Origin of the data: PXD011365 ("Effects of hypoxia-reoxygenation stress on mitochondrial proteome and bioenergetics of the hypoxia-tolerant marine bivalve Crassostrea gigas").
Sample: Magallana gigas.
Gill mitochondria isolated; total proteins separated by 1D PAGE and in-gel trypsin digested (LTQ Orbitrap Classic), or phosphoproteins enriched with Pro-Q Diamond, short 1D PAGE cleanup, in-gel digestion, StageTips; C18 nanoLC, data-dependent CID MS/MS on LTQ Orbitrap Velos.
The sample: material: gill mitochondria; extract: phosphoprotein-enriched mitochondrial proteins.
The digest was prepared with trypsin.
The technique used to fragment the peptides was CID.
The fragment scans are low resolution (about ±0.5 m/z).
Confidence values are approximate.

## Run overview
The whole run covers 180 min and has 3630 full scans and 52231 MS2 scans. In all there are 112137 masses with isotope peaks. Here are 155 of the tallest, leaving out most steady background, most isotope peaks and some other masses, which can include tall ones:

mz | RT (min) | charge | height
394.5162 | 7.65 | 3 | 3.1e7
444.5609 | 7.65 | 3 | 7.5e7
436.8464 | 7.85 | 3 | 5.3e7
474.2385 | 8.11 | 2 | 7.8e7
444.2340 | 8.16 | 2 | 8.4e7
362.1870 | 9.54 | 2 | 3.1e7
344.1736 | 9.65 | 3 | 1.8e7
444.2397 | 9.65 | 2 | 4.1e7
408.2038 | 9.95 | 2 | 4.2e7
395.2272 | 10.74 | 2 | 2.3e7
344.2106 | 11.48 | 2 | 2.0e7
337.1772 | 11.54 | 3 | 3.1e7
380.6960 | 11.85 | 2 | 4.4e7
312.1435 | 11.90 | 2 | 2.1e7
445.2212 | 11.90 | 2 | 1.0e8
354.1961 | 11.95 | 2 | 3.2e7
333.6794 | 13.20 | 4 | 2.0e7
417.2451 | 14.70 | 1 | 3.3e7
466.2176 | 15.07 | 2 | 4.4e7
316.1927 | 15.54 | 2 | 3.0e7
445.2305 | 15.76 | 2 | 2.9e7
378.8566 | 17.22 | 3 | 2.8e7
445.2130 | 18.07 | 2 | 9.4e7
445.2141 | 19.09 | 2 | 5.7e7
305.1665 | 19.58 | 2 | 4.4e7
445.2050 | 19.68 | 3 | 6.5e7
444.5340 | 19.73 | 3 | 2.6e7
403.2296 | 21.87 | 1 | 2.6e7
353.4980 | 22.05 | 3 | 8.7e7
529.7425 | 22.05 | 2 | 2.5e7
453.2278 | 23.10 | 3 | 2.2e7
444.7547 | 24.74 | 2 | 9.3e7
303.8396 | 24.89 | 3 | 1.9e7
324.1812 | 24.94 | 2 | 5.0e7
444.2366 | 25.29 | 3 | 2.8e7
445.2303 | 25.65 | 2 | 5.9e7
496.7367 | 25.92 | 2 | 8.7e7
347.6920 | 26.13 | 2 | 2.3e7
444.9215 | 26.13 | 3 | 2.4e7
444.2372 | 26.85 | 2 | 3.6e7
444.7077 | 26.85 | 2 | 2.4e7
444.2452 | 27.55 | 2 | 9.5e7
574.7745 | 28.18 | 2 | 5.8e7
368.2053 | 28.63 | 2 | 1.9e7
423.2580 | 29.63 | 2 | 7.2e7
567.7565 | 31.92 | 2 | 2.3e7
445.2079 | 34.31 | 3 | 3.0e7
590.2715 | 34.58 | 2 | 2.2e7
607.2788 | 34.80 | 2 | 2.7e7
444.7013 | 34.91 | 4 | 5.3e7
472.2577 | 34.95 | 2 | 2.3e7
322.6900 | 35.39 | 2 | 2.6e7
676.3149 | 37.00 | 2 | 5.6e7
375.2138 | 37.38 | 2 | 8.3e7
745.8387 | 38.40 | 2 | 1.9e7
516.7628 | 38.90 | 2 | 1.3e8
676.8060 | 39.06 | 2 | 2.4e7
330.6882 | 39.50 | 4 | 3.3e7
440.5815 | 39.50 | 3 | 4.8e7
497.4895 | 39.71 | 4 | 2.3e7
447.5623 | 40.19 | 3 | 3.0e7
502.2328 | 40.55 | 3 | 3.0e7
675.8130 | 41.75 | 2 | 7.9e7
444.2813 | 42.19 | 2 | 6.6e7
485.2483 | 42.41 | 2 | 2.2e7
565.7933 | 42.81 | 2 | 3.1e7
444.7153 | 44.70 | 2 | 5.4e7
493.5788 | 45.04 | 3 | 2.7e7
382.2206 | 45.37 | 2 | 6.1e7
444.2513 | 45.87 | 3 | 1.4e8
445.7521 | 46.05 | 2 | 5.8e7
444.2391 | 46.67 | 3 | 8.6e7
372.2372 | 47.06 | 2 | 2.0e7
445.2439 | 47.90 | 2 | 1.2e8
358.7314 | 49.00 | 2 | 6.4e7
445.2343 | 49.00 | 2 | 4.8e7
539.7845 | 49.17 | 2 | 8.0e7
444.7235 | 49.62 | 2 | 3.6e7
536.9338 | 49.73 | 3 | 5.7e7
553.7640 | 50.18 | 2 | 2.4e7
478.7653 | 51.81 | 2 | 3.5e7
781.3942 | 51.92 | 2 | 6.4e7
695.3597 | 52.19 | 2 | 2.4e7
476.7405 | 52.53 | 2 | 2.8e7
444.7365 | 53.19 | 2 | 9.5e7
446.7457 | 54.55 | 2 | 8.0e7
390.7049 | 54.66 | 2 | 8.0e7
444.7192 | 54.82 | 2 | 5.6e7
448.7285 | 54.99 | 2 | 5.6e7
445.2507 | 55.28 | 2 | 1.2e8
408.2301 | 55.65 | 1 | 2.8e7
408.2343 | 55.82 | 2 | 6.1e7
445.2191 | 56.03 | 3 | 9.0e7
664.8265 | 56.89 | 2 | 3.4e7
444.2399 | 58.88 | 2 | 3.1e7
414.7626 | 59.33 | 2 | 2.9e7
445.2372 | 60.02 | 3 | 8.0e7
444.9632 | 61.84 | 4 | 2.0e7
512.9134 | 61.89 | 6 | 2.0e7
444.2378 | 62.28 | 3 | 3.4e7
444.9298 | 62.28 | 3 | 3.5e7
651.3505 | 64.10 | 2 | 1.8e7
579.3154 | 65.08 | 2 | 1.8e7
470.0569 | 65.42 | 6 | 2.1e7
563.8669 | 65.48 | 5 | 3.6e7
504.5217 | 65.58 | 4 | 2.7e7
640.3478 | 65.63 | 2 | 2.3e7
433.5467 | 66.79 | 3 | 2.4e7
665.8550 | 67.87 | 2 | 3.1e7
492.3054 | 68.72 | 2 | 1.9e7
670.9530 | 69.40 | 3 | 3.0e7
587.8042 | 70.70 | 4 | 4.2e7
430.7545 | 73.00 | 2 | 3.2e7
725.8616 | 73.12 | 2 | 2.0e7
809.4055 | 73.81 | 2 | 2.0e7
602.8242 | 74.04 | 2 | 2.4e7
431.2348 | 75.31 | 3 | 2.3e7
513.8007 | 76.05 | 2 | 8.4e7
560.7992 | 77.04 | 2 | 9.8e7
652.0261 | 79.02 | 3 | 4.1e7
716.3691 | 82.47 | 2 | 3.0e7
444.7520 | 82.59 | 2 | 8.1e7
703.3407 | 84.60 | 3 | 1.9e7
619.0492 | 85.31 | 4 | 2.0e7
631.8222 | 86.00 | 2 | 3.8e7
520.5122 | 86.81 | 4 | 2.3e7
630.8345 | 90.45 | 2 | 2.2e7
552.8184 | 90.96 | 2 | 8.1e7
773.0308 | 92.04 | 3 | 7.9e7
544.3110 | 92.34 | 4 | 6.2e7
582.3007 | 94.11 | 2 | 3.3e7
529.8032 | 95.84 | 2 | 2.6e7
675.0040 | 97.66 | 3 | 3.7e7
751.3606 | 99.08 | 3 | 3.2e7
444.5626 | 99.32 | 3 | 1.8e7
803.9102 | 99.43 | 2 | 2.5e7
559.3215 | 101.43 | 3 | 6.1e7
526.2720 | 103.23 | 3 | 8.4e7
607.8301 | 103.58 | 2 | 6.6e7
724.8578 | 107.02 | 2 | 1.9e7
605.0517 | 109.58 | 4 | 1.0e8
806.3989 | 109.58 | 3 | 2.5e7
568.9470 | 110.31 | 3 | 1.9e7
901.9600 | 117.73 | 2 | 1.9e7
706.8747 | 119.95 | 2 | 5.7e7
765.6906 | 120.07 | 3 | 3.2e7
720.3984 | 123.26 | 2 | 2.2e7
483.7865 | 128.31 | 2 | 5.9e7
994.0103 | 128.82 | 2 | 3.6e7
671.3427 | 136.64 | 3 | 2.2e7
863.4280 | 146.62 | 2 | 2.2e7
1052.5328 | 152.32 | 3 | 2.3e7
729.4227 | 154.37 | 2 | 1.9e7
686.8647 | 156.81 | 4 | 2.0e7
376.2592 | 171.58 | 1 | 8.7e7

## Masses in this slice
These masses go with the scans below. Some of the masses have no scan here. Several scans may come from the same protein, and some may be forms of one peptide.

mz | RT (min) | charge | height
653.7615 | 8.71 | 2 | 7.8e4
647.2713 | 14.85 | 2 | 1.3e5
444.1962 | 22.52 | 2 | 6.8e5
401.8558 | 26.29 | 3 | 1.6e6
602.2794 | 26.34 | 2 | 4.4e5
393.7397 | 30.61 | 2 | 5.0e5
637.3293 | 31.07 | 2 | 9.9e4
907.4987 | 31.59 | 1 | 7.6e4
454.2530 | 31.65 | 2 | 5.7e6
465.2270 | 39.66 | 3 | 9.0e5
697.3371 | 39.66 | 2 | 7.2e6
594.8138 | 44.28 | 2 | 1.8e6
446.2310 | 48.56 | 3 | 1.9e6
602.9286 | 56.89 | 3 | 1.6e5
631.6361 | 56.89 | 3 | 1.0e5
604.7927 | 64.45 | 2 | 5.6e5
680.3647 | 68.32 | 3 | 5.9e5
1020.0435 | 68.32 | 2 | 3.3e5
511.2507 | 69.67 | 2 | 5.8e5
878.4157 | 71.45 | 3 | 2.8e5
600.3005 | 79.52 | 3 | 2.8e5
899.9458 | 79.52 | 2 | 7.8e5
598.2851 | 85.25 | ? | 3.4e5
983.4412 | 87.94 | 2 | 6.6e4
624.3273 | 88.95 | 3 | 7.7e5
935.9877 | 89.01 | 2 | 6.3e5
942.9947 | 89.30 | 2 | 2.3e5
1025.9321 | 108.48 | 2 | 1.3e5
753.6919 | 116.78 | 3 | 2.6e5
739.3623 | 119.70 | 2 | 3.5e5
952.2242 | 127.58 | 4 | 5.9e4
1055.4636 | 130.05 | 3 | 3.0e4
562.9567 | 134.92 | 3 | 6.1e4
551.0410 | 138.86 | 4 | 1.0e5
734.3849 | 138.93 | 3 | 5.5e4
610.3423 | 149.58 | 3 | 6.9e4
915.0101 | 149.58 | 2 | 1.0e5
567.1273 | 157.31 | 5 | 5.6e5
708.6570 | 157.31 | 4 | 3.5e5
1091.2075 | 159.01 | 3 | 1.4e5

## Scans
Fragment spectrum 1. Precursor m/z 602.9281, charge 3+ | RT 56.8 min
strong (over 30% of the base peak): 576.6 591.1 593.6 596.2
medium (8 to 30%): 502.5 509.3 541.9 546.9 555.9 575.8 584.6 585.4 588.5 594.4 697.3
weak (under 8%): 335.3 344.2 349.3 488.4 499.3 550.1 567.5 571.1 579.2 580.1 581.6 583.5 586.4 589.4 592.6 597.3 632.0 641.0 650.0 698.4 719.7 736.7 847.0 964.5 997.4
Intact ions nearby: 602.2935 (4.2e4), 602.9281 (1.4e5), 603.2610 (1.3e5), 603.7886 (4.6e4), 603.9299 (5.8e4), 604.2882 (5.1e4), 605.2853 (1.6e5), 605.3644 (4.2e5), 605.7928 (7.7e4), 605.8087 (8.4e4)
Peptide candidates:
#1 ENTHISAEDLTSC[Propionamide]C[Carbamidomethyl]R [toss-up]
Explained peaks: 335.3 -> y2; 349.3 -> y5^2+; 499.3 -> b9^2+; 509.3 -> y3; 546.9 -> b10-H2O^2+; 555.9 -> b10^2+; 579.2 -> y4-NH3; 596.2 -> y4; 597.3 -> y4 13C; 650.0 -> b12^2+; 697.3 -> y5; 698.4 -> y5 13C; 997.4 -> b9

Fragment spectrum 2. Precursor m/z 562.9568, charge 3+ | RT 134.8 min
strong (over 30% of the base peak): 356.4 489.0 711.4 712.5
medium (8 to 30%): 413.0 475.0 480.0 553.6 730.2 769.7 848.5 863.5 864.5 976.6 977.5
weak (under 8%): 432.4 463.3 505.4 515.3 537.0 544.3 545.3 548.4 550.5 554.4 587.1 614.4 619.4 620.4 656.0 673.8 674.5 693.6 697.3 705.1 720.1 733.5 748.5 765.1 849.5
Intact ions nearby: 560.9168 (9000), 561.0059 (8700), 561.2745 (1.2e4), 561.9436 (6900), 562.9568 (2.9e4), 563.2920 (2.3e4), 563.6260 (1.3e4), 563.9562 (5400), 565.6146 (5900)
Peptide candidates:
#1 DLDKPFFLPVEHVM [near certain]
Explained peaks: 356.4 -> y6^2+; 413.0 -> y7^2+; 432.4 -> b7^2+; 480.0 -> b8-H2O^2+; 489.0 -> b8^2+; 515.3 -> y4; 587.1 -> b10^2+; 614.4 -> y5; 711.4 -> y6; 712.5 -> y6 13C; 720.1 -> b12^2+; 730.2 -> y12^2+; 769.7 -> b13^2+; 863.5 -> b7; 864.5 -> b7 13C; 976.6 -> b8; 977.5 -> b8 13C

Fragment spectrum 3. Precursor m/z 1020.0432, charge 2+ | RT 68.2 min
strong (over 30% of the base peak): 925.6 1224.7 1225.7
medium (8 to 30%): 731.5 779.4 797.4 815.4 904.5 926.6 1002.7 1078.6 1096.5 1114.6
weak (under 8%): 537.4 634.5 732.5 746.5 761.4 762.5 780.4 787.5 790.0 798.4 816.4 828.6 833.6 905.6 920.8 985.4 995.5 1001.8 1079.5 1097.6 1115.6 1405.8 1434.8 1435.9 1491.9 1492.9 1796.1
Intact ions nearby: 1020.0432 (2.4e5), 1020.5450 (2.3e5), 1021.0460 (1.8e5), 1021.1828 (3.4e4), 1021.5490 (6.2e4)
Peptide candidates:
#1 AQSSSSGPIPTTPPPPPPVPK [near certain]
Explained peaks: 537.4 -> y5; 634.5 -> y6; 731.5 -> y7; 732.5 -> y7 13C; 746.5 -> y15^2+; 787.5 -> a9; 790.0 -> y16^2+; 797.4 -> b9-H2O; 815.4 -> b9; 816.4 -> b9 13C; 828.6 -> y8; 833.6 -> y17^2+; 920.8 -> y19^2+; 925.6 -> y9; 926.6 -> y9 13C; 985.4 -> a11; 995.5 -> b11-H2O; 1096.5 -> b12-H2O; 1114.6 -> b12; 1115.6 -> b12 13C; 1224.7 -> y12; 1225.7 -> y12 13C; 1405.8 -> b15; 1434.8 -> y14; 1435.9 -> y14 13C; 1491.9 -> y15; 1492.9 -> y15 13C; 1796.1 -> b19

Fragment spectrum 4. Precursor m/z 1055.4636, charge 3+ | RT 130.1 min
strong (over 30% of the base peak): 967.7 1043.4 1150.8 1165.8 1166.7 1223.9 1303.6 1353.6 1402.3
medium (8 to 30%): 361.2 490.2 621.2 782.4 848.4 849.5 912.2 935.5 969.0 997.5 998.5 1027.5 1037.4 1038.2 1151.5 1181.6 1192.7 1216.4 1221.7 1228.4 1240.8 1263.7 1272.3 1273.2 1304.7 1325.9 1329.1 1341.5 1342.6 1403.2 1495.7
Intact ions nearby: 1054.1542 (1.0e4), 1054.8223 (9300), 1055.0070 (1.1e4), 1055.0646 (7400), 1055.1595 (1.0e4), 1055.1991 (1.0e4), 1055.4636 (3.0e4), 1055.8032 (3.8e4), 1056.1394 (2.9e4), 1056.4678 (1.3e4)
Peptide candidates:
#1 LKESQN[Deamidated]TC[Carbamidomethyl]AALTTFQEC[Carbamidomethyl]DMSNLMEWR [toss-up]
#2 LKESQNTC[Carbamidomethyl]AALTTFQ[Deamidated]EC[Carbamidomethyl]DMSNLMEWR [long shot]
#3 LKESQ[Deamidated]NTC[Carbamidomethyl]AALTTFQEC[Carbamidomethyl]DMSNLMEWR [long shot]
#4 LKESQNTC[Carbamidomethyl]AALTTFQEC[Carbamidomethyl]DMSNLMEWR selected as M+1 [long shot]
Explained peaks (first sequence): 361.2 -> y2; 490.2 -> y3; 621.2 -> y4; 848.4 -> y6; 935.5 -> y7; 1181.6 -> y9; 1216.4 -> b21^2+; 1263.7 -> b22-H2O^2+; 1329.1 -> b23-H2O^2+; 1341.5 -> y10; 1342.6 -> y10 13C; 1402.3 -> b24^2+; 1495.7 -> b25^2+

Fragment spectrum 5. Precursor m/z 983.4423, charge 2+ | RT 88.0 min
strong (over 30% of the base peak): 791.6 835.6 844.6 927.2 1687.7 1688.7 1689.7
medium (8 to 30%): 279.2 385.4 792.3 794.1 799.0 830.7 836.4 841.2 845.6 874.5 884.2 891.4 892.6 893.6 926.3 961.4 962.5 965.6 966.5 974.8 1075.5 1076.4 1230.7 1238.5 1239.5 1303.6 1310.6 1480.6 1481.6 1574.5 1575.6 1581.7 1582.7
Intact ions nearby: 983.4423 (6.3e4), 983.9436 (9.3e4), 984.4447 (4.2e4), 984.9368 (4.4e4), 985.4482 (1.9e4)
Peptide candidates:
#1 DGLVTGGQYNSHQGC[Carbamidomethyl]LPY [near certain]
Explained peaks: 279.2 -> y2; 385.4 -> b4; 791.6 -> y14^2+; 841.2 -> y15^2+; 844.6 -> b16^2+; 874.5 -> y7; 891.4 -> b9; 961.4 -> y8; 1075.5 -> y9; 1076.4 -> y9 13C; 1238.5 -> y10; 1239.5 -> y10 13C; 1480.6 -> y13; 1481.6 -> y13 13C; 1574.5 -> b15; 1575.6 -> b15 13C; 1581.7 -> y14; 1582.7 -> y14 13C; 1687.7 -> b16; 1688.7 -> b16 13C

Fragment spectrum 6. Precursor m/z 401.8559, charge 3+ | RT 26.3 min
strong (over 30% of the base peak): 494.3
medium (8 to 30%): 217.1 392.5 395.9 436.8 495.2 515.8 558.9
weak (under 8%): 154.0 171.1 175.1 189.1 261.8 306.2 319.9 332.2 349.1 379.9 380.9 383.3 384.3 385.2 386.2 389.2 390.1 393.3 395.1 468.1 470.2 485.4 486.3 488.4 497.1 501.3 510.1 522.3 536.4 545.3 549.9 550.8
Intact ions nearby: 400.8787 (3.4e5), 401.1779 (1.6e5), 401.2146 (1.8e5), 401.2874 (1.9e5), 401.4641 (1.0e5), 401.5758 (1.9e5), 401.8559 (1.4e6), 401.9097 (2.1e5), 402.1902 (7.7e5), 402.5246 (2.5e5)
Peptide candidates:
#1 SEDAYKEAYK [near certain]
Explained peaks: 189.1 -> a2; 217.1 -> b2; 392.5 -> y6-H2O^2+ or y6-NH3^2+; 395.9 -> p-H2O^3+; 436.8 -> y7^2+; 494.3 -> y8^2+; 510.1 -> y4; 558.9 -> y9^2+

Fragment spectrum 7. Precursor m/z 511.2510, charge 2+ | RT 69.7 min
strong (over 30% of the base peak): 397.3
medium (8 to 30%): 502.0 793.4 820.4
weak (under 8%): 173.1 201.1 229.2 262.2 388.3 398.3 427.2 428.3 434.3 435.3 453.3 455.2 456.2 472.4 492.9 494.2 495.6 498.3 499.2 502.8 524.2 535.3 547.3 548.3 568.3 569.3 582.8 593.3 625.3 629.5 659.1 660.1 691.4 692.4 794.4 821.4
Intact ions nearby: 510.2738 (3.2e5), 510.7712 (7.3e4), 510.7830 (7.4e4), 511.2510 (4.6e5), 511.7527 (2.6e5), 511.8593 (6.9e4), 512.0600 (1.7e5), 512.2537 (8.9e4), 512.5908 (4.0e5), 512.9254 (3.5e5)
Peptide candidates:
#1 DLPATFDSR [near certain]
Explained peaks: 201.1 -> a2; 229.2 -> b2; 262.2 -> y2; 397.3 -> b4 or y7^2+; 498.3 -> b5; 502.0 -> p-H2O^2+; 524.2 -> y4; 625.3 -> y5; 793.4 -> y7; 794.4 -> y7 13C

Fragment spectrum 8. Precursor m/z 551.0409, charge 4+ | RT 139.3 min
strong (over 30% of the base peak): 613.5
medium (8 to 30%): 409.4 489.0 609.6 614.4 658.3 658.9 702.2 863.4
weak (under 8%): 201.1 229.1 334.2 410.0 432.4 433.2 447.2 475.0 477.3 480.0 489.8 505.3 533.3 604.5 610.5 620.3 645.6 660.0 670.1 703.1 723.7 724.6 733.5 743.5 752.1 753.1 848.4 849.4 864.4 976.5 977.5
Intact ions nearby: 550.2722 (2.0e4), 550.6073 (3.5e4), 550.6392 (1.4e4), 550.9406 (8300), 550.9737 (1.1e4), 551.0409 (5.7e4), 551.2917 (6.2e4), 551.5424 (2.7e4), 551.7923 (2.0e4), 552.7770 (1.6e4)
Relative to scan 2, this peptide measures about 514.29 Da heavier. Shared peaks include that scan's b7, b7^2+, b8 and b8^2+. Shifted by that mass, divided by the ion's charge: that scan's y6^2+ to 613.5 (y11^2+ here), y7^2+ to 670.1 (y12^2+ here).
Peptide candidates:
#1 DLDKPFFLPVEHVMSITGR [very likely]
Explained peaks: 409.4 -> y11^3+; 432.4 -> b7^2+; 447.2 -> y12^3+; 489.0 -> b8^2+; 533.3 -> y5; 613.5 -> y11^2+; 620.3 -> y16^3+; 658.3 -> y17^3+; 670.1 -> y12^2+; 863.4 -> b7; 864.4 -> b7 13C; 976.5 -> b8; 977.5 -> b8 13C

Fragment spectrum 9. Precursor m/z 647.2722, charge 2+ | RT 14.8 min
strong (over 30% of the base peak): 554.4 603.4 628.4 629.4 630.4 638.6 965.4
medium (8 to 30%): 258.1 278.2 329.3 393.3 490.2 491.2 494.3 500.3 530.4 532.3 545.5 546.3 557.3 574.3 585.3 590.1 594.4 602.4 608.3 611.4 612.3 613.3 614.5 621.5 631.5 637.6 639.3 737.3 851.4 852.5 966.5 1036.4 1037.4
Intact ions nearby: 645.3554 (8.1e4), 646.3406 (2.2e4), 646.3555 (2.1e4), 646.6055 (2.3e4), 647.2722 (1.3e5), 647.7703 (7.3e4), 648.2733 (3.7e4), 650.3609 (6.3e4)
Peptide candidates:
#1 DAAANNENTDMK [near certain]
Explained peaks: 258.1 -> b3; 278.2 -> y2; 329.3 -> b4; 393.3 -> y3; 494.3 -> y4; 554.4 -> y10^2+; 557.3 -> b6; 608.3 -> y5; 638.6 -> p-H2O^2+; 737.3 -> y6; 851.4 -> y7; 852.5 -> y7 13C; 965.4 -> y8; 966.5 -> y8 13C; 1036.4 -> y9; 1037.4 -> y9 13C

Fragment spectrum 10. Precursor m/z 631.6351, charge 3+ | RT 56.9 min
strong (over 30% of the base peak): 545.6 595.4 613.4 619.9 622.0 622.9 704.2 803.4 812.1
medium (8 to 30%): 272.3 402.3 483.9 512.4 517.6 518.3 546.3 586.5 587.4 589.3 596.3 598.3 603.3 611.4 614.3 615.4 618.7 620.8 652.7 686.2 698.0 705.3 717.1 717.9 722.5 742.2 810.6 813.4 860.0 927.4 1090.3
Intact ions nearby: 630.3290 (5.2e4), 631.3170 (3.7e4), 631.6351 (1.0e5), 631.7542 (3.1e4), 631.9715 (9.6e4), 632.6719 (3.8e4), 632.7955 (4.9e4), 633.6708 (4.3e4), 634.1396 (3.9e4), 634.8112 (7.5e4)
Peptide candidates:
#1 KGDVQENVGYVDEDAVR [near certain]
Explained peaks: 402.3 -> y7^2+; 483.9 -> y8^2+; 512.4 -> y9^2+; 545.6 -> b10^2+; 586.5 -> b11-H2O^2+; 589.3 -> y5; 595.4 -> b11^2+; 618.7 -> y11^2+; 652.7 -> b12^2+; 686.2 -> y6-H2O; 704.2 -> y6; 705.3 -> y6 13C; 803.4 -> y7; 810.6 -> b15^2+; 860.0 -> b16^2+; 927.4 -> b9; 1090.3 -> b10

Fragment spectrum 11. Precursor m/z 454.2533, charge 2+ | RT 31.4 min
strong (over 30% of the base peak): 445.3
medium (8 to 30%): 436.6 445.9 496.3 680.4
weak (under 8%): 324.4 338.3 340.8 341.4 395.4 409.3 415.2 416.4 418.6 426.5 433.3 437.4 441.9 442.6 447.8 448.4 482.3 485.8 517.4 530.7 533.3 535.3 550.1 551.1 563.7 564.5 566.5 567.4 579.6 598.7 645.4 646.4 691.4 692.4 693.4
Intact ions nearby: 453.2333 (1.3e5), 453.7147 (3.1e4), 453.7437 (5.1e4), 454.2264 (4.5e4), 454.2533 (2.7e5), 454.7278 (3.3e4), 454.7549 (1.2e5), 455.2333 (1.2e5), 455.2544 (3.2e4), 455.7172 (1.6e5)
Peptide candidates:
#1 QVIASAYR [very likely]
Explained peaks: 324.4 -> b3-NH3; 338.3 -> y2; 340.8 -> y6^2+; 409.3 -> y3; 445.3 -> p-H2O^2+; 482.3 -> b5-NH3; 496.3 -> y4; 567.4 -> y5; 680.4 -> y6

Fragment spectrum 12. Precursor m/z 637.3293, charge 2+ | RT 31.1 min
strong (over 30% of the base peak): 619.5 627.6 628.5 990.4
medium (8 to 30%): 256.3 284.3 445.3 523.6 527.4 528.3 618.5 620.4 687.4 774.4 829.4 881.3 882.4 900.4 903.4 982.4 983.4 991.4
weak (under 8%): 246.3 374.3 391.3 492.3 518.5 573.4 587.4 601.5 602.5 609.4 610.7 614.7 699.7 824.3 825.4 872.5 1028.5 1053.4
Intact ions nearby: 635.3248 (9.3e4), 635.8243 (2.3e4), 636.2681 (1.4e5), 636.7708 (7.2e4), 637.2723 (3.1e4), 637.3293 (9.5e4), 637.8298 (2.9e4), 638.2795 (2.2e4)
Peptide candidates:
#1 [Carbamidomethyl]-ILSESNQAQAR [likely]
Explained peaks: 246.3 -> y2; 256.3 -> a2; 284.3 -> b2; 374.3 -> y3; 445.3 -> y4; 573.4 -> y5; 587.4 -> b5; 628.5 -> p-H2O^2+; 687.4 -> y6; 774.4 -> y7; 829.4 -> b7; 872.5 -> a8; 882.4 -> b8-H2O; 900.4 -> b8; 903.4 -> y8; 990.4 -> y9; 991.4 -> y9 13C; 1028.5 -> b9

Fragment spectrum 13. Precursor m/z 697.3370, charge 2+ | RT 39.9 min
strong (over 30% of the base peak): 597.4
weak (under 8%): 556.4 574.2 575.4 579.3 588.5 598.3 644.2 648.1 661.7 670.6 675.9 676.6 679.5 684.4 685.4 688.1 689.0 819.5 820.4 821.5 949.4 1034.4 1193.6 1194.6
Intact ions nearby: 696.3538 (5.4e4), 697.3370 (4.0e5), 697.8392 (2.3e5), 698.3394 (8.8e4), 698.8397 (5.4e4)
Peptide candidates:
#1 VTPFEGSTSQGGAR [near certain]
Explained peaks: 574.2 -> b5; 575.4 -> y6; 588.5 -> y12-H2O^2+; 597.4 -> y12^2+; 648.1 -> y13^2+; 676.6 -> y7; 819.5 -> b8; 820.4 -> y9; 821.5 -> y9 13C; 1193.6 -> y12; 1194.6 -> y12 13C

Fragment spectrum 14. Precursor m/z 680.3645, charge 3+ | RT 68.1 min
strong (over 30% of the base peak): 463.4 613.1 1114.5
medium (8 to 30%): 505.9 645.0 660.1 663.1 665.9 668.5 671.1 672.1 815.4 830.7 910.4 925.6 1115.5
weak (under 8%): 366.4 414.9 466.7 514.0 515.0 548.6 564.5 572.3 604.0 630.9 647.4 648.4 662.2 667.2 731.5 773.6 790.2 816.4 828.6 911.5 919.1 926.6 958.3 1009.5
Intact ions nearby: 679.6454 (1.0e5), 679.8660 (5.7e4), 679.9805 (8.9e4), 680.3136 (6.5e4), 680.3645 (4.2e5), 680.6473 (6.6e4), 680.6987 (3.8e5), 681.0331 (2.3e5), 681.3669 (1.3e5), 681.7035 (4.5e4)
The same neutral mass as scan 3, at another charge and at about the same time. Recurring here: scan 3's b9, b12, y7, y8, y9 and y16^2+.
Peptide candidates:
#1 AQSSSSGPIPTTPPPPPPVPK [very likely]
Explained peaks: 366.4 -> y7^2+; 414.9 -> y8^2+; 463.4 -> y9^2+; 514.0 -> y10^2+; 564.5 -> y11^2+; 604.0 -> y12-H2O^2+; 613.1 -> y12^2+; 731.5 -> y7; 790.2 -> y16^2+; 815.4 -> b9; 816.4 -> b9 13C; 828.6 -> y8; 925.6 -> y9; 926.6 -> y9 13C; 1114.5 -> b12; 1115.5 -> b12 13C

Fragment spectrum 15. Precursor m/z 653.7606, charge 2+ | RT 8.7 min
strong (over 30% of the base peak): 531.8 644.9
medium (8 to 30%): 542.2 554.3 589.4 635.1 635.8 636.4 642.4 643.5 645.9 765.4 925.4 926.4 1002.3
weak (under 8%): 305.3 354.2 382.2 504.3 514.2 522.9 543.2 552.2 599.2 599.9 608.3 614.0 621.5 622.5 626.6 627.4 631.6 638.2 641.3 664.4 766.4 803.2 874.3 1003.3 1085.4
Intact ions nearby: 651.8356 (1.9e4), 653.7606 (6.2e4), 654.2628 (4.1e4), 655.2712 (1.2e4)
Peptide candidates:
#1 [Acetyl]-SDHC[Carbamidomethyl]TC[Carbamidomethyl]AQTGK [near certain]
Explained peaks: 305.3 -> y3; 354.2 -> a3; 382.2 -> b3; 504.3 -> y5; 514.2 -> a4; 531.8 -> y9^2+; 542.2 -> b4; 543.2 -> b4 13C; 589.4 -> y10^2+; 644.9 -> p-H2O^2+; 664.4 -> y6; 765.4 -> y7; 766.4 -> y7 13C; 803.2 -> b6; 874.3 -> b7; 925.4 -> y8; 926.4 -> y8 13C; 1002.3 -> b8; 1003.3 -> b8 13C; 1085.4 -> b9-H2O

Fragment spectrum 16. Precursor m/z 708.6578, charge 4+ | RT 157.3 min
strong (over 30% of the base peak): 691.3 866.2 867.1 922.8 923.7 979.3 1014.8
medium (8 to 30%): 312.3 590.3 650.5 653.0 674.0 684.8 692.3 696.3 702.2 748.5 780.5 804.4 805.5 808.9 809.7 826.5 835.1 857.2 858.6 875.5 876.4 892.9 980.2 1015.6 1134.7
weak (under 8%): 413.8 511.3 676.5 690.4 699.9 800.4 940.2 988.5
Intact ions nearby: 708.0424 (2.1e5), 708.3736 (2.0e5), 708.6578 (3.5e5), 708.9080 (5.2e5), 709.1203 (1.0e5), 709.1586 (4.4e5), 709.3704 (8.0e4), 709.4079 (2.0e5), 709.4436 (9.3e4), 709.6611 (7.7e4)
Peptide candidates:
#1 RPVVVNDQIVIRPIMILALTYDHR [very likely]
Explained peaks: 312.3 -> y2; 511.3 -> b9^2+; 590.3 -> y4; 684.8 -> y17^3+; 691.3 -> y5; 692.3 -> y5 13C; 748.5 -> b20^3+; 780.5 -> b7; 804.4 -> y6; 866.2 -> b15^2+; 875.5 -> y7; 876.4 -> y7 13C; 892.9 -> y23^3+; 922.8 -> b16^2+; 979.3 -> b17^2+; 988.5 -> y8; 1014.8 -> b18^2+

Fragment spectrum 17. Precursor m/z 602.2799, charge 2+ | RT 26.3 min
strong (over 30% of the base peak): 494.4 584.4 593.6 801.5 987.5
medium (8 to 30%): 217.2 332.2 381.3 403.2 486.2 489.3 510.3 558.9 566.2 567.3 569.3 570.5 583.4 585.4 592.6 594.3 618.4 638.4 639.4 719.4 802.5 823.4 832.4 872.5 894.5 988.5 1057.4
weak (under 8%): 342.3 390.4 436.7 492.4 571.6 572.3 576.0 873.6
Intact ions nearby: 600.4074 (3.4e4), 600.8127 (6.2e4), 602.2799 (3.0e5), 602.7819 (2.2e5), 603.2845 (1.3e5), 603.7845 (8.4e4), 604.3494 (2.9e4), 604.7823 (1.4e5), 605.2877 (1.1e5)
The same neutral mass as scan 6, in a different charge state and at about the same time. Recurring here: that scan's b2, y4, y7^2+, y8^2+ and y9^2+.
Peptide candidates:
#1 SEDAYKEAYK [near certain]
Explained peaks: 217.2 -> b2; 332.2 -> b3; 381.3 -> y3; 403.2 -> b4; 436.7 -> y7^2+; 492.4 -> y4-H2O; 494.4 -> y8^2+; 510.3 -> y4; 558.9 -> y9^2+; 566.2 -> b5; 593.6 -> p-H2O^2+; 638.4 -> y5; 639.4 -> y5 13C; 801.5 -> y6; 802.5 -> y6 13C; 823.4 -> b7; 872.5 -> y7; 873.6 -> y7 13C; 894.5 -> b8; 987.5 -> y8; 988.5 -> y8 13C; 1057.4 -> b9

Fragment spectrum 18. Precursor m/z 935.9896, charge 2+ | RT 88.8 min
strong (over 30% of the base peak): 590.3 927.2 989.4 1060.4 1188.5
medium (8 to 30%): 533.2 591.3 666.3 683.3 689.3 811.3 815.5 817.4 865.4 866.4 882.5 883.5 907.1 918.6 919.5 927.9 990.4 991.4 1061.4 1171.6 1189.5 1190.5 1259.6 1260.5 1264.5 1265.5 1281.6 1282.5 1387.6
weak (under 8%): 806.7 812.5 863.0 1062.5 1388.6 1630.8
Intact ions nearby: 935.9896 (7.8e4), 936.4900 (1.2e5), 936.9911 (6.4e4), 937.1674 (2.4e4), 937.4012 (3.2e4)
Peptide candidates:
#1 QILEQAQAGDQVGC[Carbamidomethyl]LIK [near certain]
Explained peaks: 533.2 -> y4; 590.3 -> y5; 591.3 -> y5 13C; 666.3 -> b6-NH3; 683.3 -> b6; 689.3 -> y6; 811.3 -> b7; 812.5 -> b7 13C; 815.5 -> y15^2+; 817.4 -> y7; 863.0 -> y16-H2O^2+; 865.4 -> b8-NH3; 866.4 -> b8-NH3 13C; 882.5 -> b8; 883.5 -> b8 13C; 927.2 -> p-H2O^2+; 989.4 -> y9; 990.4 -> y9 13C; 1060.4 -> y10; 1061.4 -> y10 13C; 1171.6 -> y11-NH3; 1188.5 -> y11; 1189.5 -> y11 13C; 1259.6 -> y12; 1260.5 -> y12 13C; 1264.5 -> b12-NH3; 1265.5 -> b12-NH3 13C; 1281.6 -> b12; 1282.5 -> b12 13C; 1387.6 -> y13; 1388.6 -> y13 13C

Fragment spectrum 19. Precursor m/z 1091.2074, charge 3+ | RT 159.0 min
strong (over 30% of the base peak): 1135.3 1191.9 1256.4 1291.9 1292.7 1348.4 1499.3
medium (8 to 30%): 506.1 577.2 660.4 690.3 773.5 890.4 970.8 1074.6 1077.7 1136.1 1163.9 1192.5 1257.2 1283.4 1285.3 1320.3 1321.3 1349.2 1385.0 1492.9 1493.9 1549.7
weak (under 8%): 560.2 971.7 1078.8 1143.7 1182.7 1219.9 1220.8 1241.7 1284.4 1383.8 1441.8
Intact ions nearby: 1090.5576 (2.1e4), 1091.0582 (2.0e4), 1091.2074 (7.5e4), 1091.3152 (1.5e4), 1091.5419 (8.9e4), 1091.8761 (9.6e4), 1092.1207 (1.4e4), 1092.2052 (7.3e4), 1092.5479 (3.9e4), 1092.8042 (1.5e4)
Peptide candidates:
#1 [Carbamidomethyl]-AFDDAIAELDTLNEESYKDSTLIMQLLR [likely]
Explained peaks: 506.1 -> b4; 577.2 -> b5; 660.4 -> y5; 690.3 -> b6; 773.5 -> y6; 890.4 -> b8; 970.8 -> y16^2+; 1074.6 -> y9; 1077.7 -> y18^2+; 1135.3 -> y19^2+; 1182.7 -> y20-H2O^2+; 1191.9 -> y20^2+; 1256.4 -> y21^2+; 1291.9 -> y22^2+; 1348.4 -> y23^2+; 1383.8 -> y24^2+; 1492.9 -> b26^2+; 1549.7 -> b27^2+ or y13-H2O

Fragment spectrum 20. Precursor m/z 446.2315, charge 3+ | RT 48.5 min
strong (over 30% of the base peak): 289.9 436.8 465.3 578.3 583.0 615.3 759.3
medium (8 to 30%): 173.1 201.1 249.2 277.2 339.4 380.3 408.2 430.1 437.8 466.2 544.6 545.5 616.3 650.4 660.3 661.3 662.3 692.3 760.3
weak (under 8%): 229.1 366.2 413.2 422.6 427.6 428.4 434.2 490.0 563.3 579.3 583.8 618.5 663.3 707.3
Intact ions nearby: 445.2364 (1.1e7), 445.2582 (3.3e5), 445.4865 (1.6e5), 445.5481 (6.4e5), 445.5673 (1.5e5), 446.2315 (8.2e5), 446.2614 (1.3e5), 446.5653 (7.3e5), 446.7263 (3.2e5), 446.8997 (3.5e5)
Peptide candidates:
#1 KGEESEVIGFNK [very likely]
Explained peaks: 289.9 -> y5^2+; 339.4 -> y6^2+; 380.3 -> b7^2+; 408.2 -> y3; 436.8 -> b8^2+; 465.3 -> y4; 466.2 -> y4 13C; 578.3 -> y5; 579.3 -> y5 13C; 660.3 -> b6; 661.3 -> b6 13C; 759.3 -> b7; 760.3 -> b7 13C

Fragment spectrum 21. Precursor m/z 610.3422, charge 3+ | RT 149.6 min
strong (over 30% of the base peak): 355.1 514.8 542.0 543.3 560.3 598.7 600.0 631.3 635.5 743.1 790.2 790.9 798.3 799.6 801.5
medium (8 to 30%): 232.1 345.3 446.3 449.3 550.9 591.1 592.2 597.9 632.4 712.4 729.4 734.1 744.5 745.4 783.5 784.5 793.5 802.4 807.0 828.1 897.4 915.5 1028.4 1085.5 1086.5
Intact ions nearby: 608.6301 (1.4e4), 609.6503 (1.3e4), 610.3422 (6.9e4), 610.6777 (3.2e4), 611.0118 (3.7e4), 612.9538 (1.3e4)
Peptide candidates:
#1 TDATNLISVIGIANTIGR [near certain]
Explained peaks: 232.1 -> y2; 345.3 -> y3; 446.3 -> y4; 514.8 -> b10^2+; 543.3 -> b11^2+; 550.9 -> y11^2+; 560.3 -> y5; 591.1 -> b12-H2O^2+; 631.3 -> y6; 632.4 -> y6 13C; 635.5 -> b13^2+; 729.4 -> b7; 734.1 -> b15-H2O^2+; 743.1 -> b15^2+; 744.5 -> y7; 745.4 -> y7 13C; 783.5 -> y8-H2O; 784.5 -> y8-NH3; 799.6 -> b16^2+; 801.5 -> y8; 802.4 -> y8 13C; 807.0 -> y16^2+; 828.1 -> b17^2+; 897.4 -> b9-H2O or y9-NH3; 915.5 -> b9; 1028.4 -> b10; 1085.5 -> b11; 1086.5 -> b11 13C

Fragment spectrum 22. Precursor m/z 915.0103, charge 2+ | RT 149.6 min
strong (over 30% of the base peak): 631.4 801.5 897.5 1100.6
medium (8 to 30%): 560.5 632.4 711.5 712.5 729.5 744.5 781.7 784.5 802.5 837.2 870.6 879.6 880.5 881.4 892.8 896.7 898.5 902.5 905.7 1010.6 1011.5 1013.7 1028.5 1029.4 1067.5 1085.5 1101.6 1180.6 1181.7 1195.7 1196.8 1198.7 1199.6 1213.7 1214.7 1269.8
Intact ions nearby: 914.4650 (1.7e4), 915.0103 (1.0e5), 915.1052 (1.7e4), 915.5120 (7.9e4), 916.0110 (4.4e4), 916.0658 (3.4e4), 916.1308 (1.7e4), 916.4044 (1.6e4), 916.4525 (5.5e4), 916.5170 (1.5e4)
Same neutral mass as scan 21, in a different charge state and at about the same time. Shared peaks include scan 21's b7, b10, y5, y6, y7 and y8.
Peptide candidates:
#1 TDATNLISVIGIANTIGR [very likely]
Explained peaks: 560.5 -> y5; 631.4 -> y6; 632.4 -> y6 13C; 711.5 -> b7-H2O; 712.5 -> b7-NH3; 729.5 -> b7; 744.5 -> y7; 784.5 -> y8-NH3; 801.5 -> y8; 802.5 -> y8 13C; 897.5 -> b9-H2O or y9-NH3; 1010.6 -> b10-H2O; 1013.7 -> y10; 1028.5 -> b10; 1029.4 -> b10 13C; 1067.5 -> b11-H2O; 1100.6 -> y11; 1101.6 -> y11 13C; 1180.6 -> b12-H2O; 1195.7 -> y12-H2O; 1198.7 -> b12; 1199.6 -> b12 13C; 1213.7 -> y12; 1214.7 -> y12 13C; 1269.8 -> b13

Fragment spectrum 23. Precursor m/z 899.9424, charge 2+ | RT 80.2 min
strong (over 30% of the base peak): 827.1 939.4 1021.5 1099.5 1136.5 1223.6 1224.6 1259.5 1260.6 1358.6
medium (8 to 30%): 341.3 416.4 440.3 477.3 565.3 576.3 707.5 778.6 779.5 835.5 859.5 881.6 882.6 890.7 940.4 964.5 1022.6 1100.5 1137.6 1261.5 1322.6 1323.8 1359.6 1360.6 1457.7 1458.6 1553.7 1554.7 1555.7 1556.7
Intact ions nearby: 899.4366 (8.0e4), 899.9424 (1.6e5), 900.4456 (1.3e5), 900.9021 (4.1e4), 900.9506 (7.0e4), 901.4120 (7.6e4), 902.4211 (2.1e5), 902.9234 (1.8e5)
Peptide candidates:
#1 YLAEVSDGEQYQAVVK [near certain]
Explained peaks: 416.4 -> y4; 477.3 -> b4; 576.3 -> b5; 707.5 -> y6; 835.5 -> y7; 964.5 -> y8 or b9; 1021.5 -> y9; 1022.6 -> y9 13C; 1136.5 -> y10; 1137.6 -> y10 13C; 1223.6 -> y11; 1224.6 -> y11 13C; 1322.6 -> y12; 1323.8 -> y12 13C; 1553.7 -> b14

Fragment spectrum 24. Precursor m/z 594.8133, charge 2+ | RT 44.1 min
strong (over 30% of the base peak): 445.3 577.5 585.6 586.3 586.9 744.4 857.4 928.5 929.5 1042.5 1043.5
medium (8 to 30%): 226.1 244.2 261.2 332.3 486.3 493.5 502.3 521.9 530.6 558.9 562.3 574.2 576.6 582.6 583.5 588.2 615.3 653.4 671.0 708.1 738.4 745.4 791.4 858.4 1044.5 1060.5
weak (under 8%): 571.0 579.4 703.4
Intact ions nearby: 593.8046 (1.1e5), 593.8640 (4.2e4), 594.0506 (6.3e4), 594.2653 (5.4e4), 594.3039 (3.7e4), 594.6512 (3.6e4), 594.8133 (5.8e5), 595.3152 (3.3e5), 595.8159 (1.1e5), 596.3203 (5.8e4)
Peptide candidates:
#1 [Acetyl]-SLSREELANK [near certain]
Explained peaks: 226.1 -> b2-NH3; 244.2 -> y2-NH3; 261.2 -> y2; 332.3 -> y3; 445.3 -> y4; 486.3 -> b4; 530.6 -> y9^2+; 585.6 -> p-H2O^2+; 615.3 -> b5; 703.4 -> y6; 744.4 -> b6; 745.4 -> b6 13C; 857.4 -> b7; 858.4 -> b7 13C; 928.5 -> b8; 929.5 -> b8 13C; 1042.5 -> b9

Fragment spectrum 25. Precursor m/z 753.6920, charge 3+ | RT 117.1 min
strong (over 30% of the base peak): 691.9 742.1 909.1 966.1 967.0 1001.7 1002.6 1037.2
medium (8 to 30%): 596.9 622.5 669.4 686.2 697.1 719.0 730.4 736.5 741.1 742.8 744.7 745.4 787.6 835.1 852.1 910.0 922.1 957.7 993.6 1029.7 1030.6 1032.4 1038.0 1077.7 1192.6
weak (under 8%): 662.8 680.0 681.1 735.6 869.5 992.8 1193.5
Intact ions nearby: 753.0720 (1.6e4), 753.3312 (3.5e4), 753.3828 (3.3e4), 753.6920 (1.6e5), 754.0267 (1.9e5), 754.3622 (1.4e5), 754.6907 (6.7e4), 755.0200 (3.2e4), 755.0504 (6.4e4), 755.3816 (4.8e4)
Peptide candidates:
#1 DAAANNENTDMKDSLVFYLK [near certain]
Explained peaks: 622.5 -> y10^2+; 669.4 -> y5; 680.0 -> y11^2+; 686.2 -> b7; 691.9 -> y18^3+; 730.4 -> y12^2+ or b14-H2O^2+; 787.6 -> y13^2+; 852.1 -> y14^2+; 869.5 -> y7; 909.1 -> y15^2+; 966.1 -> y16^2+; 1001.7 -> y17^2+; 1037.2 -> y18^2+

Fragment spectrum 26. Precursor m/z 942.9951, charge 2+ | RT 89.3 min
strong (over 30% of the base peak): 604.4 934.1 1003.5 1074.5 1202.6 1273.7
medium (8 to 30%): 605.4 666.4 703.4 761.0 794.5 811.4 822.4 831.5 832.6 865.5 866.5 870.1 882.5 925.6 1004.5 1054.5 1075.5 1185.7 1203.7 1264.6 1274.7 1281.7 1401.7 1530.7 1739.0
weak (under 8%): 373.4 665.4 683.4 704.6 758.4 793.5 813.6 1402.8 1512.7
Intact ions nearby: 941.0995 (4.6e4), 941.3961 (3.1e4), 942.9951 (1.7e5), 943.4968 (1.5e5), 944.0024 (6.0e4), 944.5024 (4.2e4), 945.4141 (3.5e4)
Against scan 18, this peptide measures about 14.01 Da heavier. Shared peaks include that scan's b6, b7, b8 and b12. Moved by the same mass: that scan's y5 to 604.4, y6 to 703.4, y7 to 831.5, y9 to 1003.5, y10 to 1074.5.
Peptide candidates:
#1 QILEQAQAGDQVGC[Propionamide]LIK [likely]
Explained peaks: 373.4 -> y3; 604.4 -> y5; 605.4 -> y5 13C; 665.4 -> b6-H2O; 666.4 -> b6-NH3; 683.4 -> b6; 703.4 -> y6; 704.6 -> y6 13C; 793.5 -> b7-H2O; 794.5 -> b7-NH3; 811.4 -> b7; 822.4 -> y15^2+; 831.5 -> y7; 832.6 -> y7 13C; 865.5 -> b8-NH3; 866.5 -> b8-NH3 13C; 870.1 -> y16-H2O^2+; 882.5 -> b8; 934.1 -> p-H2O^2+; 1003.5 -> y9; 1004.5 -> y9 13C; 1054.5 -> b10; 1074.5 -> y10; 1075.5 -> y10 13C; 1185.7 -> y11-NH3; 1202.6 -> y11; 1203.7 -> y11 13C; 1264.6 -> b12-NH3; 1273.7 -> y12; 1274.7 -> y12 13C; 1281.7 -> b12; 1401.7 -> y13; 1402.8 -> y13 13C; 1512.7 -> b14; 1530.7 -> y14; 1739.0 -> b16 or y16-H2O

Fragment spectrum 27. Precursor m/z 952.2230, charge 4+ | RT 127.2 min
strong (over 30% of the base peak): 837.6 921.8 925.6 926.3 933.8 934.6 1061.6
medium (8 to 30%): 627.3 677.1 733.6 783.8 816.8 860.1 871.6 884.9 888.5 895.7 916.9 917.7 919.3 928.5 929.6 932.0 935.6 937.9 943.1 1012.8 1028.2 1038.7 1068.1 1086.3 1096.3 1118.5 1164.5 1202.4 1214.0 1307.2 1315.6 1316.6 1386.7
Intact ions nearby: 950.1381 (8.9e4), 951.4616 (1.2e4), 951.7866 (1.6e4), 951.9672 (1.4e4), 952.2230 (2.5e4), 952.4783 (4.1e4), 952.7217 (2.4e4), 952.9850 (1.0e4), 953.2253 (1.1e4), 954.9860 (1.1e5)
Peptide candidates: no reliable match

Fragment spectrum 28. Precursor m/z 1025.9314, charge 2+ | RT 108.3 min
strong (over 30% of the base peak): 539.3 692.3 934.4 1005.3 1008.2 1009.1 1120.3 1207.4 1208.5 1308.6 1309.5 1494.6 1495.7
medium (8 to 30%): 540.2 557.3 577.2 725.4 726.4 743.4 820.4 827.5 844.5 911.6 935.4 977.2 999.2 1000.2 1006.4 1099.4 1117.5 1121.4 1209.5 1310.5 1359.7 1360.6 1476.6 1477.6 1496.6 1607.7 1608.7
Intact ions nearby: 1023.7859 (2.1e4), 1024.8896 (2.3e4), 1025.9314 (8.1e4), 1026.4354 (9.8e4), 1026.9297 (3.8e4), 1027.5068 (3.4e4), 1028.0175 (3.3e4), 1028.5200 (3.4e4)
Peptide candidates:
#1 DNLTLWTSDANQDGDDDR [near certain]
Explained peaks: 539.3 -> b5-H2O; 557.3 -> b5; 577.2 -> y5; 692.3 -> y6; 725.4 -> b6-H2O; 726.4 -> b6-NH3; 743.4 -> b6; 820.4 -> y7; 827.5 -> b7-NH3; 844.5 -> b7; 911.6 -> y16^2+; 934.4 -> y8; 935.4 -> y8 13C; 1005.3 -> y9; 1006.4 -> y9 13C; 1099.4 -> b10-H2O; 1117.5 -> b10; 1120.3 -> y10; 1121.4 -> y10 13C; 1207.4 -> y11; 1208.5 -> y11 13C; 1308.6 -> y12; 1309.5 -> y12 13C; 1359.7 -> b12; 1476.6 -> y13-H2O; 1477.6 -> y13-NH3; 1494.6 -> y13; 1495.7 -> y13 13C; 1607.7 -> y14; 1608.7 -> y14 13C

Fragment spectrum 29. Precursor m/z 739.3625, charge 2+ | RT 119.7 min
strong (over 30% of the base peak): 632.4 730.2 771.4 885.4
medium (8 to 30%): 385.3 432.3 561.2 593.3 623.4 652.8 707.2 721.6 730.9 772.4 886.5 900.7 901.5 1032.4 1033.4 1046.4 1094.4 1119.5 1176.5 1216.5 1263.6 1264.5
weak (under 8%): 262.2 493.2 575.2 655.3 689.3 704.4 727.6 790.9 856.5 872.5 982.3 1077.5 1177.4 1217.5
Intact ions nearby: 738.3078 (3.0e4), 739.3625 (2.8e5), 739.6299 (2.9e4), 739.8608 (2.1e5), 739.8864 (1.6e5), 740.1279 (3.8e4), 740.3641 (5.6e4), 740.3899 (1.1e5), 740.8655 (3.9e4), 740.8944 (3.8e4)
Peptide candidates:
#1 DVSGSFNPLEGLDK [near certain]
Explained peaks: 262.2 -> y2; 432.3 -> y4; 561.2 -> y5; 575.2 -> b6-H2O; 593.3 -> b6; 623.4 -> y12-H2O^2+; 632.4 -> y12^2+; 689.3 -> b7-H2O; 707.2 -> b7; 730.2 -> p-H2O^2+; 771.4 -> y7; 772.4 -> y7 13C; 885.4 -> y8; 886.5 -> y8 13C; 1032.4 -> y9; 1033.4 -> y9 13C; 1046.4 -> b10; 1119.5 -> y10; 1176.5 -> y11; 1177.4 -> y11 13C; 1216.5 -> b12; 1217.5 -> b12 13C; 1263.6 -> y12; 1264.5 -> y12 13C

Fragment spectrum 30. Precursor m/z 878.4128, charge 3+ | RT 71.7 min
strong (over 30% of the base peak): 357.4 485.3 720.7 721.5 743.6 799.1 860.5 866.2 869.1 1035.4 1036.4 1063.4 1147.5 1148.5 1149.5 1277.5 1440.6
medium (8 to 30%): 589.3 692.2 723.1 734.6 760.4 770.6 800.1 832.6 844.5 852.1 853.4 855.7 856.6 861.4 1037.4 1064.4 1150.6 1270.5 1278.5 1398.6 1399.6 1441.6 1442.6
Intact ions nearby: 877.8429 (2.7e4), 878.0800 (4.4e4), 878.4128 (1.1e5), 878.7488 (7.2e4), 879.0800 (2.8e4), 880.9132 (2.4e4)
Peptide candidates:
#1 SKATEDDISSLPEADQNAATEN[Deamidated]GIR [toss-up]
Explained peaks: 589.3 -> y5; 723.1 -> b14^2+; 743.6 -> y14^2+; 832.6 -> y8; 844.5 -> b16^2+; 860.5 -> b8; 861.4 -> b8 13C; 1147.5 -> b11

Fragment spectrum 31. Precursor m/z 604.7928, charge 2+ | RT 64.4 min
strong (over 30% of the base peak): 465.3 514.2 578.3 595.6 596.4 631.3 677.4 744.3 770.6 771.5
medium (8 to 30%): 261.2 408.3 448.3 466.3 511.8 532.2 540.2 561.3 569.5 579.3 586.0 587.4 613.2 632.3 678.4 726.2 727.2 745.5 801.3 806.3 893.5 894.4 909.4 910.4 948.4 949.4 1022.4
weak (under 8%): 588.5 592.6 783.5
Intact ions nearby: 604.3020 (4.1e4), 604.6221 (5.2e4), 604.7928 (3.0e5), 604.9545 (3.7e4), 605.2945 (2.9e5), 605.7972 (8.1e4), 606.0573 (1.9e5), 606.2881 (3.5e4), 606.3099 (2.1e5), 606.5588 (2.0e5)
Against scan 20, the neutral mass is about 128.10 Da lighter. Recurring here: that scan's y3, y4 and y5. Shifted by that mass: that scan's b6 to 532.2 (b5 here), b7 to 631.3 (b6 here).
Peptide candidates:
#1 GEESEVIGFNK [near certain]
Explained peaks: 261.2 -> y2; 408.3 -> y3; 448.3 -> y4-NH3; 465.3 -> y4; 466.3 -> y4 13C; 511.8 -> y9^2+; 514.2 -> b5-H2O; 532.2 -> b5; 561.3 -> y5-NH3; 578.3 -> y5; 579.3 -> y5 13C; 595.6 -> p-H2O^2+; 613.2 -> b6-H2O; 631.3 -> b6; 632.3 -> b6 13C; 677.4 -> y6; 678.4 -> y6 13C; 726.2 -> b7-H2O; 727.2 -> b7-H2O 13C; 744.3 -> b7; 745.5 -> b7 13C; 783.5 -> b8-H2O; 801.3 -> b8; 806.3 -> y7; 893.5 -> y8; 894.4 -> y8 13C; 948.4 -> b9; 949.4 -> b9 13C; 1022.4 -> y9

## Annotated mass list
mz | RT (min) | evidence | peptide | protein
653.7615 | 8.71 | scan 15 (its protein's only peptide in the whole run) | [Acetyl]-SDHC[Carbamidomethyl]TC[Carbamidomethyl]AQTGK | Metallothionein (K1QI42) (rests on one peptide)
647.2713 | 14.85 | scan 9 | DAAANNENTDMK | 14-3-3 protein zeta (K1P9N7)
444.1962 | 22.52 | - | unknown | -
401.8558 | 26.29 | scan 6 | SEDAYKEAYK | 14-3-3 protein zeta (K1P9N7)
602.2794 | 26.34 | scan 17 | SEDAYKEAYK | 14-3-3 protein zeta (K1P9N7)
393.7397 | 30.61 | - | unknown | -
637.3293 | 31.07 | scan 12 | [Carbamidomethyl]-ILSESNQAQAR (uncertain) | Elongation factor Tu, mitochondrial (A0A8W8M711), if the peptide is right
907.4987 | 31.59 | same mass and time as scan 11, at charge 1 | QVIASAYR | 14-3-3 protein zeta (K1P9N7)
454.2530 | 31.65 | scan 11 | QVIASAYR | 14-3-3 protein zeta (K1P9N7)
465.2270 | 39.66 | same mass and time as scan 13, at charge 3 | VTPFEGSTSQGGAR | Dihydrolipoyllysine-residue succinyltransferase component of 2-oxoglutarate dehydrogenase complex, mitochondrial (A0A8W8I7C5)
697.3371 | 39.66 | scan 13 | VTPFEGSTSQGGAR | Dihydrolipoyllysine-residue succinyltransferase component of 2-oxoglutarate dehydrogenase complex, mitochondrial (A0A8W8I7C5)
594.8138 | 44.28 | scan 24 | [Acetyl]-SLSREELANK | 14-3-3 protein zeta (K1P9N7)
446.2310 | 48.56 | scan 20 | KGEESEVIGFNK | Elongation factor Tu, mitochondrial (A0A8W8M711)
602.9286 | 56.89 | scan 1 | ENTHISAEDLTSC[Propionamide]C[Carbamidomethyl]R (only a guess) | Cathepsin B-like cysteine proteinase (K1QS40), if the peptide is right
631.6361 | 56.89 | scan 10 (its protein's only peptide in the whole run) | KGDVQENVGYVDEDAVR | Neurensin-1 (K1S3A9) (rests on one peptide)
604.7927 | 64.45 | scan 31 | GEESEVIGFNK | Elongation factor Tu, mitochondrial (A0A8W8M711)
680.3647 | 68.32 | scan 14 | AQSSSSGPIPTTPPPPPPVPK | Dihydrolipoyllysine-residue succinyltransferase component of 2-oxoglutarate dehydrogenase complex, mitochondrial (A0A8W8I7C5)
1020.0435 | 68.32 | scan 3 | AQSSSSGPIPTTPPPPPPVPK | Dihydrolipoyllysine-residue succinyltransferase component of 2-oxoglutarate dehydrogenase complex, mitochondrial (A0A8W8I7C5)
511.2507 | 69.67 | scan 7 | DLPATFDSR | Cathepsin B-like cysteine proteinase (K1QS40)
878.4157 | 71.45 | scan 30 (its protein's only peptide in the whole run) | SKATEDDISSLPEADQNAATEN[Deamidated]GIR (uncertain) | Translocating chain-associated membrane protein (A0A8W8NPU0), if the peptide is right (rests on one peptide)
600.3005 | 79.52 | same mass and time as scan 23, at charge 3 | YLAEVSDGEQYQAVVK | 14-3-3 protein zeta (K1P9N7)
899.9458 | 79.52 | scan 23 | YLAEVSDGEQYQAVVK | 14-3-3 protein zeta (K1P9N7)
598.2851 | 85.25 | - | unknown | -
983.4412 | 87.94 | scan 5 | DGLVTGGQYNSHQGC[Carbamidomethyl]LPY | Cathepsin B-like cysteine proteinase (K1QS40)
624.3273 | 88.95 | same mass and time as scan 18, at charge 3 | QILEQAQAGDQVGC[Carbamidomethyl]LIK | Elongation factor Tu, mitochondrial (A0A8W8M711)
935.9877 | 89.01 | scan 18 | QILEQAQAGDQVGC[Carbamidomethyl]LIK | Elongation factor Tu, mitochondrial (A0A8W8M711)
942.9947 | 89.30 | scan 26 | QILEQAQAGDQVGC[Propionamide]LIK (uncertain) | Elongation factor Tu, mitochondrial (A0A8W8M711), if the peptide is right
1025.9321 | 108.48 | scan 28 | DNLTLWTSDANQDGDDDR | 14-3-3 protein zeta (K1P9N7)
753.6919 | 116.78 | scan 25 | DAAANNENTDMKDSLVFYLK | 14-3-3 protein zeta (K1P9N7)
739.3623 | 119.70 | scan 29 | DVSGSFNPLEGLDK | Endoplasmic reticulum-Golgi intermediate compartment protein 1 (A0A8W8J218)
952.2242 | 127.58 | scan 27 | unknown | -
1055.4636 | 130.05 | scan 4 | LKESQN[Deamidated]TC[Carbamidomethyl]AALTTFQEC[Carbamidomethyl]DMSNLMEWR (modification uncertain) | Dihydrolipoyllysine-residue succinyltransferase component of 2-oxoglutarate dehydrogenase complex, mitochondrial (A0A8W8I7C5)
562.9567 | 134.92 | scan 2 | DLDKPFFLPVEHVM | Elongation factor Tu, mitochondrial (A0A8W8M711)
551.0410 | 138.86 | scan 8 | DLDKPFFLPVEHVMSITGR | Elongation factor Tu, mitochondrial (A0A8W8M711)
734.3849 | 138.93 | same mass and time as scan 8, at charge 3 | DLDKPFFLPVEHVMSITGR | Elongation factor Tu, mitochondrial (A0A8W8M711)
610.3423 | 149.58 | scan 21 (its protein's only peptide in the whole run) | TDATNLISVIGIANTIGR | Monocarboxylate transporter 9 (K1QM38) (rests on one peptide)
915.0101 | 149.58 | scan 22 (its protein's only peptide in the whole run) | TDATNLISVIGIANTIGR | Monocarboxylate transporter 9 (K1QM38) (rests on one peptide)
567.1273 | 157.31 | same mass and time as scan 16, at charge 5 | RPVVVNDQIVIRPIMILALTYDHR | Dihydrolipoyllysine-residue succinyltransferase component of 2-oxoglutarate dehydrogenase complex, mitochondrial (A0A8W8I7C5)
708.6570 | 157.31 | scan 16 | RPVVVNDQIVIRPIMILALTYDHR | Dihydrolipoyllysine-residue succinyltransferase component of 2-oxoglutarate dehydrogenase complex, mitochondrial (A0A8W8I7C5)
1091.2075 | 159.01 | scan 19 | [Carbamidomethyl]-AFDDAIAELDTLNEESYKDSTLIMQLLR (uncertain) | 14-3-3 protein zeta (K1P9N7), if the peptide is right

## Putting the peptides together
- Scans 2, 8, 18, 20 and 31: 5 peptides of Elongation factor Tu, mitochondrial (A0A8W8M711, Magallana gigas). These scans cover residues 259-277, 292-303 and 317-333 of its 476 residues. Scans 12 and 26 may belong here too.
- Scans 3, 4, 13, 14 and 16: 4 peptides of Dihydrolipoyllysine-residue succinyltransferase component of 2-oxoglutarate dehydrogenase complex, mitochondrial (A0A8W8I7C5, Magallana gigas). These scans cover residues 215-235, 248-261, 279-304 and 441-464 of its 492 residues.
- Scans 5 and 7: 2 peptides of Cathepsin B-like cysteine proteinase (CGI_10027022, K1QS40, Magallana gigas). These scans cover residues 88-96 and 173-190 of its 341 residues. Scan 1 may belong here too.
- Scans 6, 9, 11, 17, 23, 24, 25 and 28: 7 peptides of 14-3-3 protein zeta (CGI_10014966, K1P9N7, Magallana gigas). These scans cover residues 2-11, 78-85, 118-137, 187-202, 204-213 and 282-299 of its 304 residues. Scan 19 may belong here too.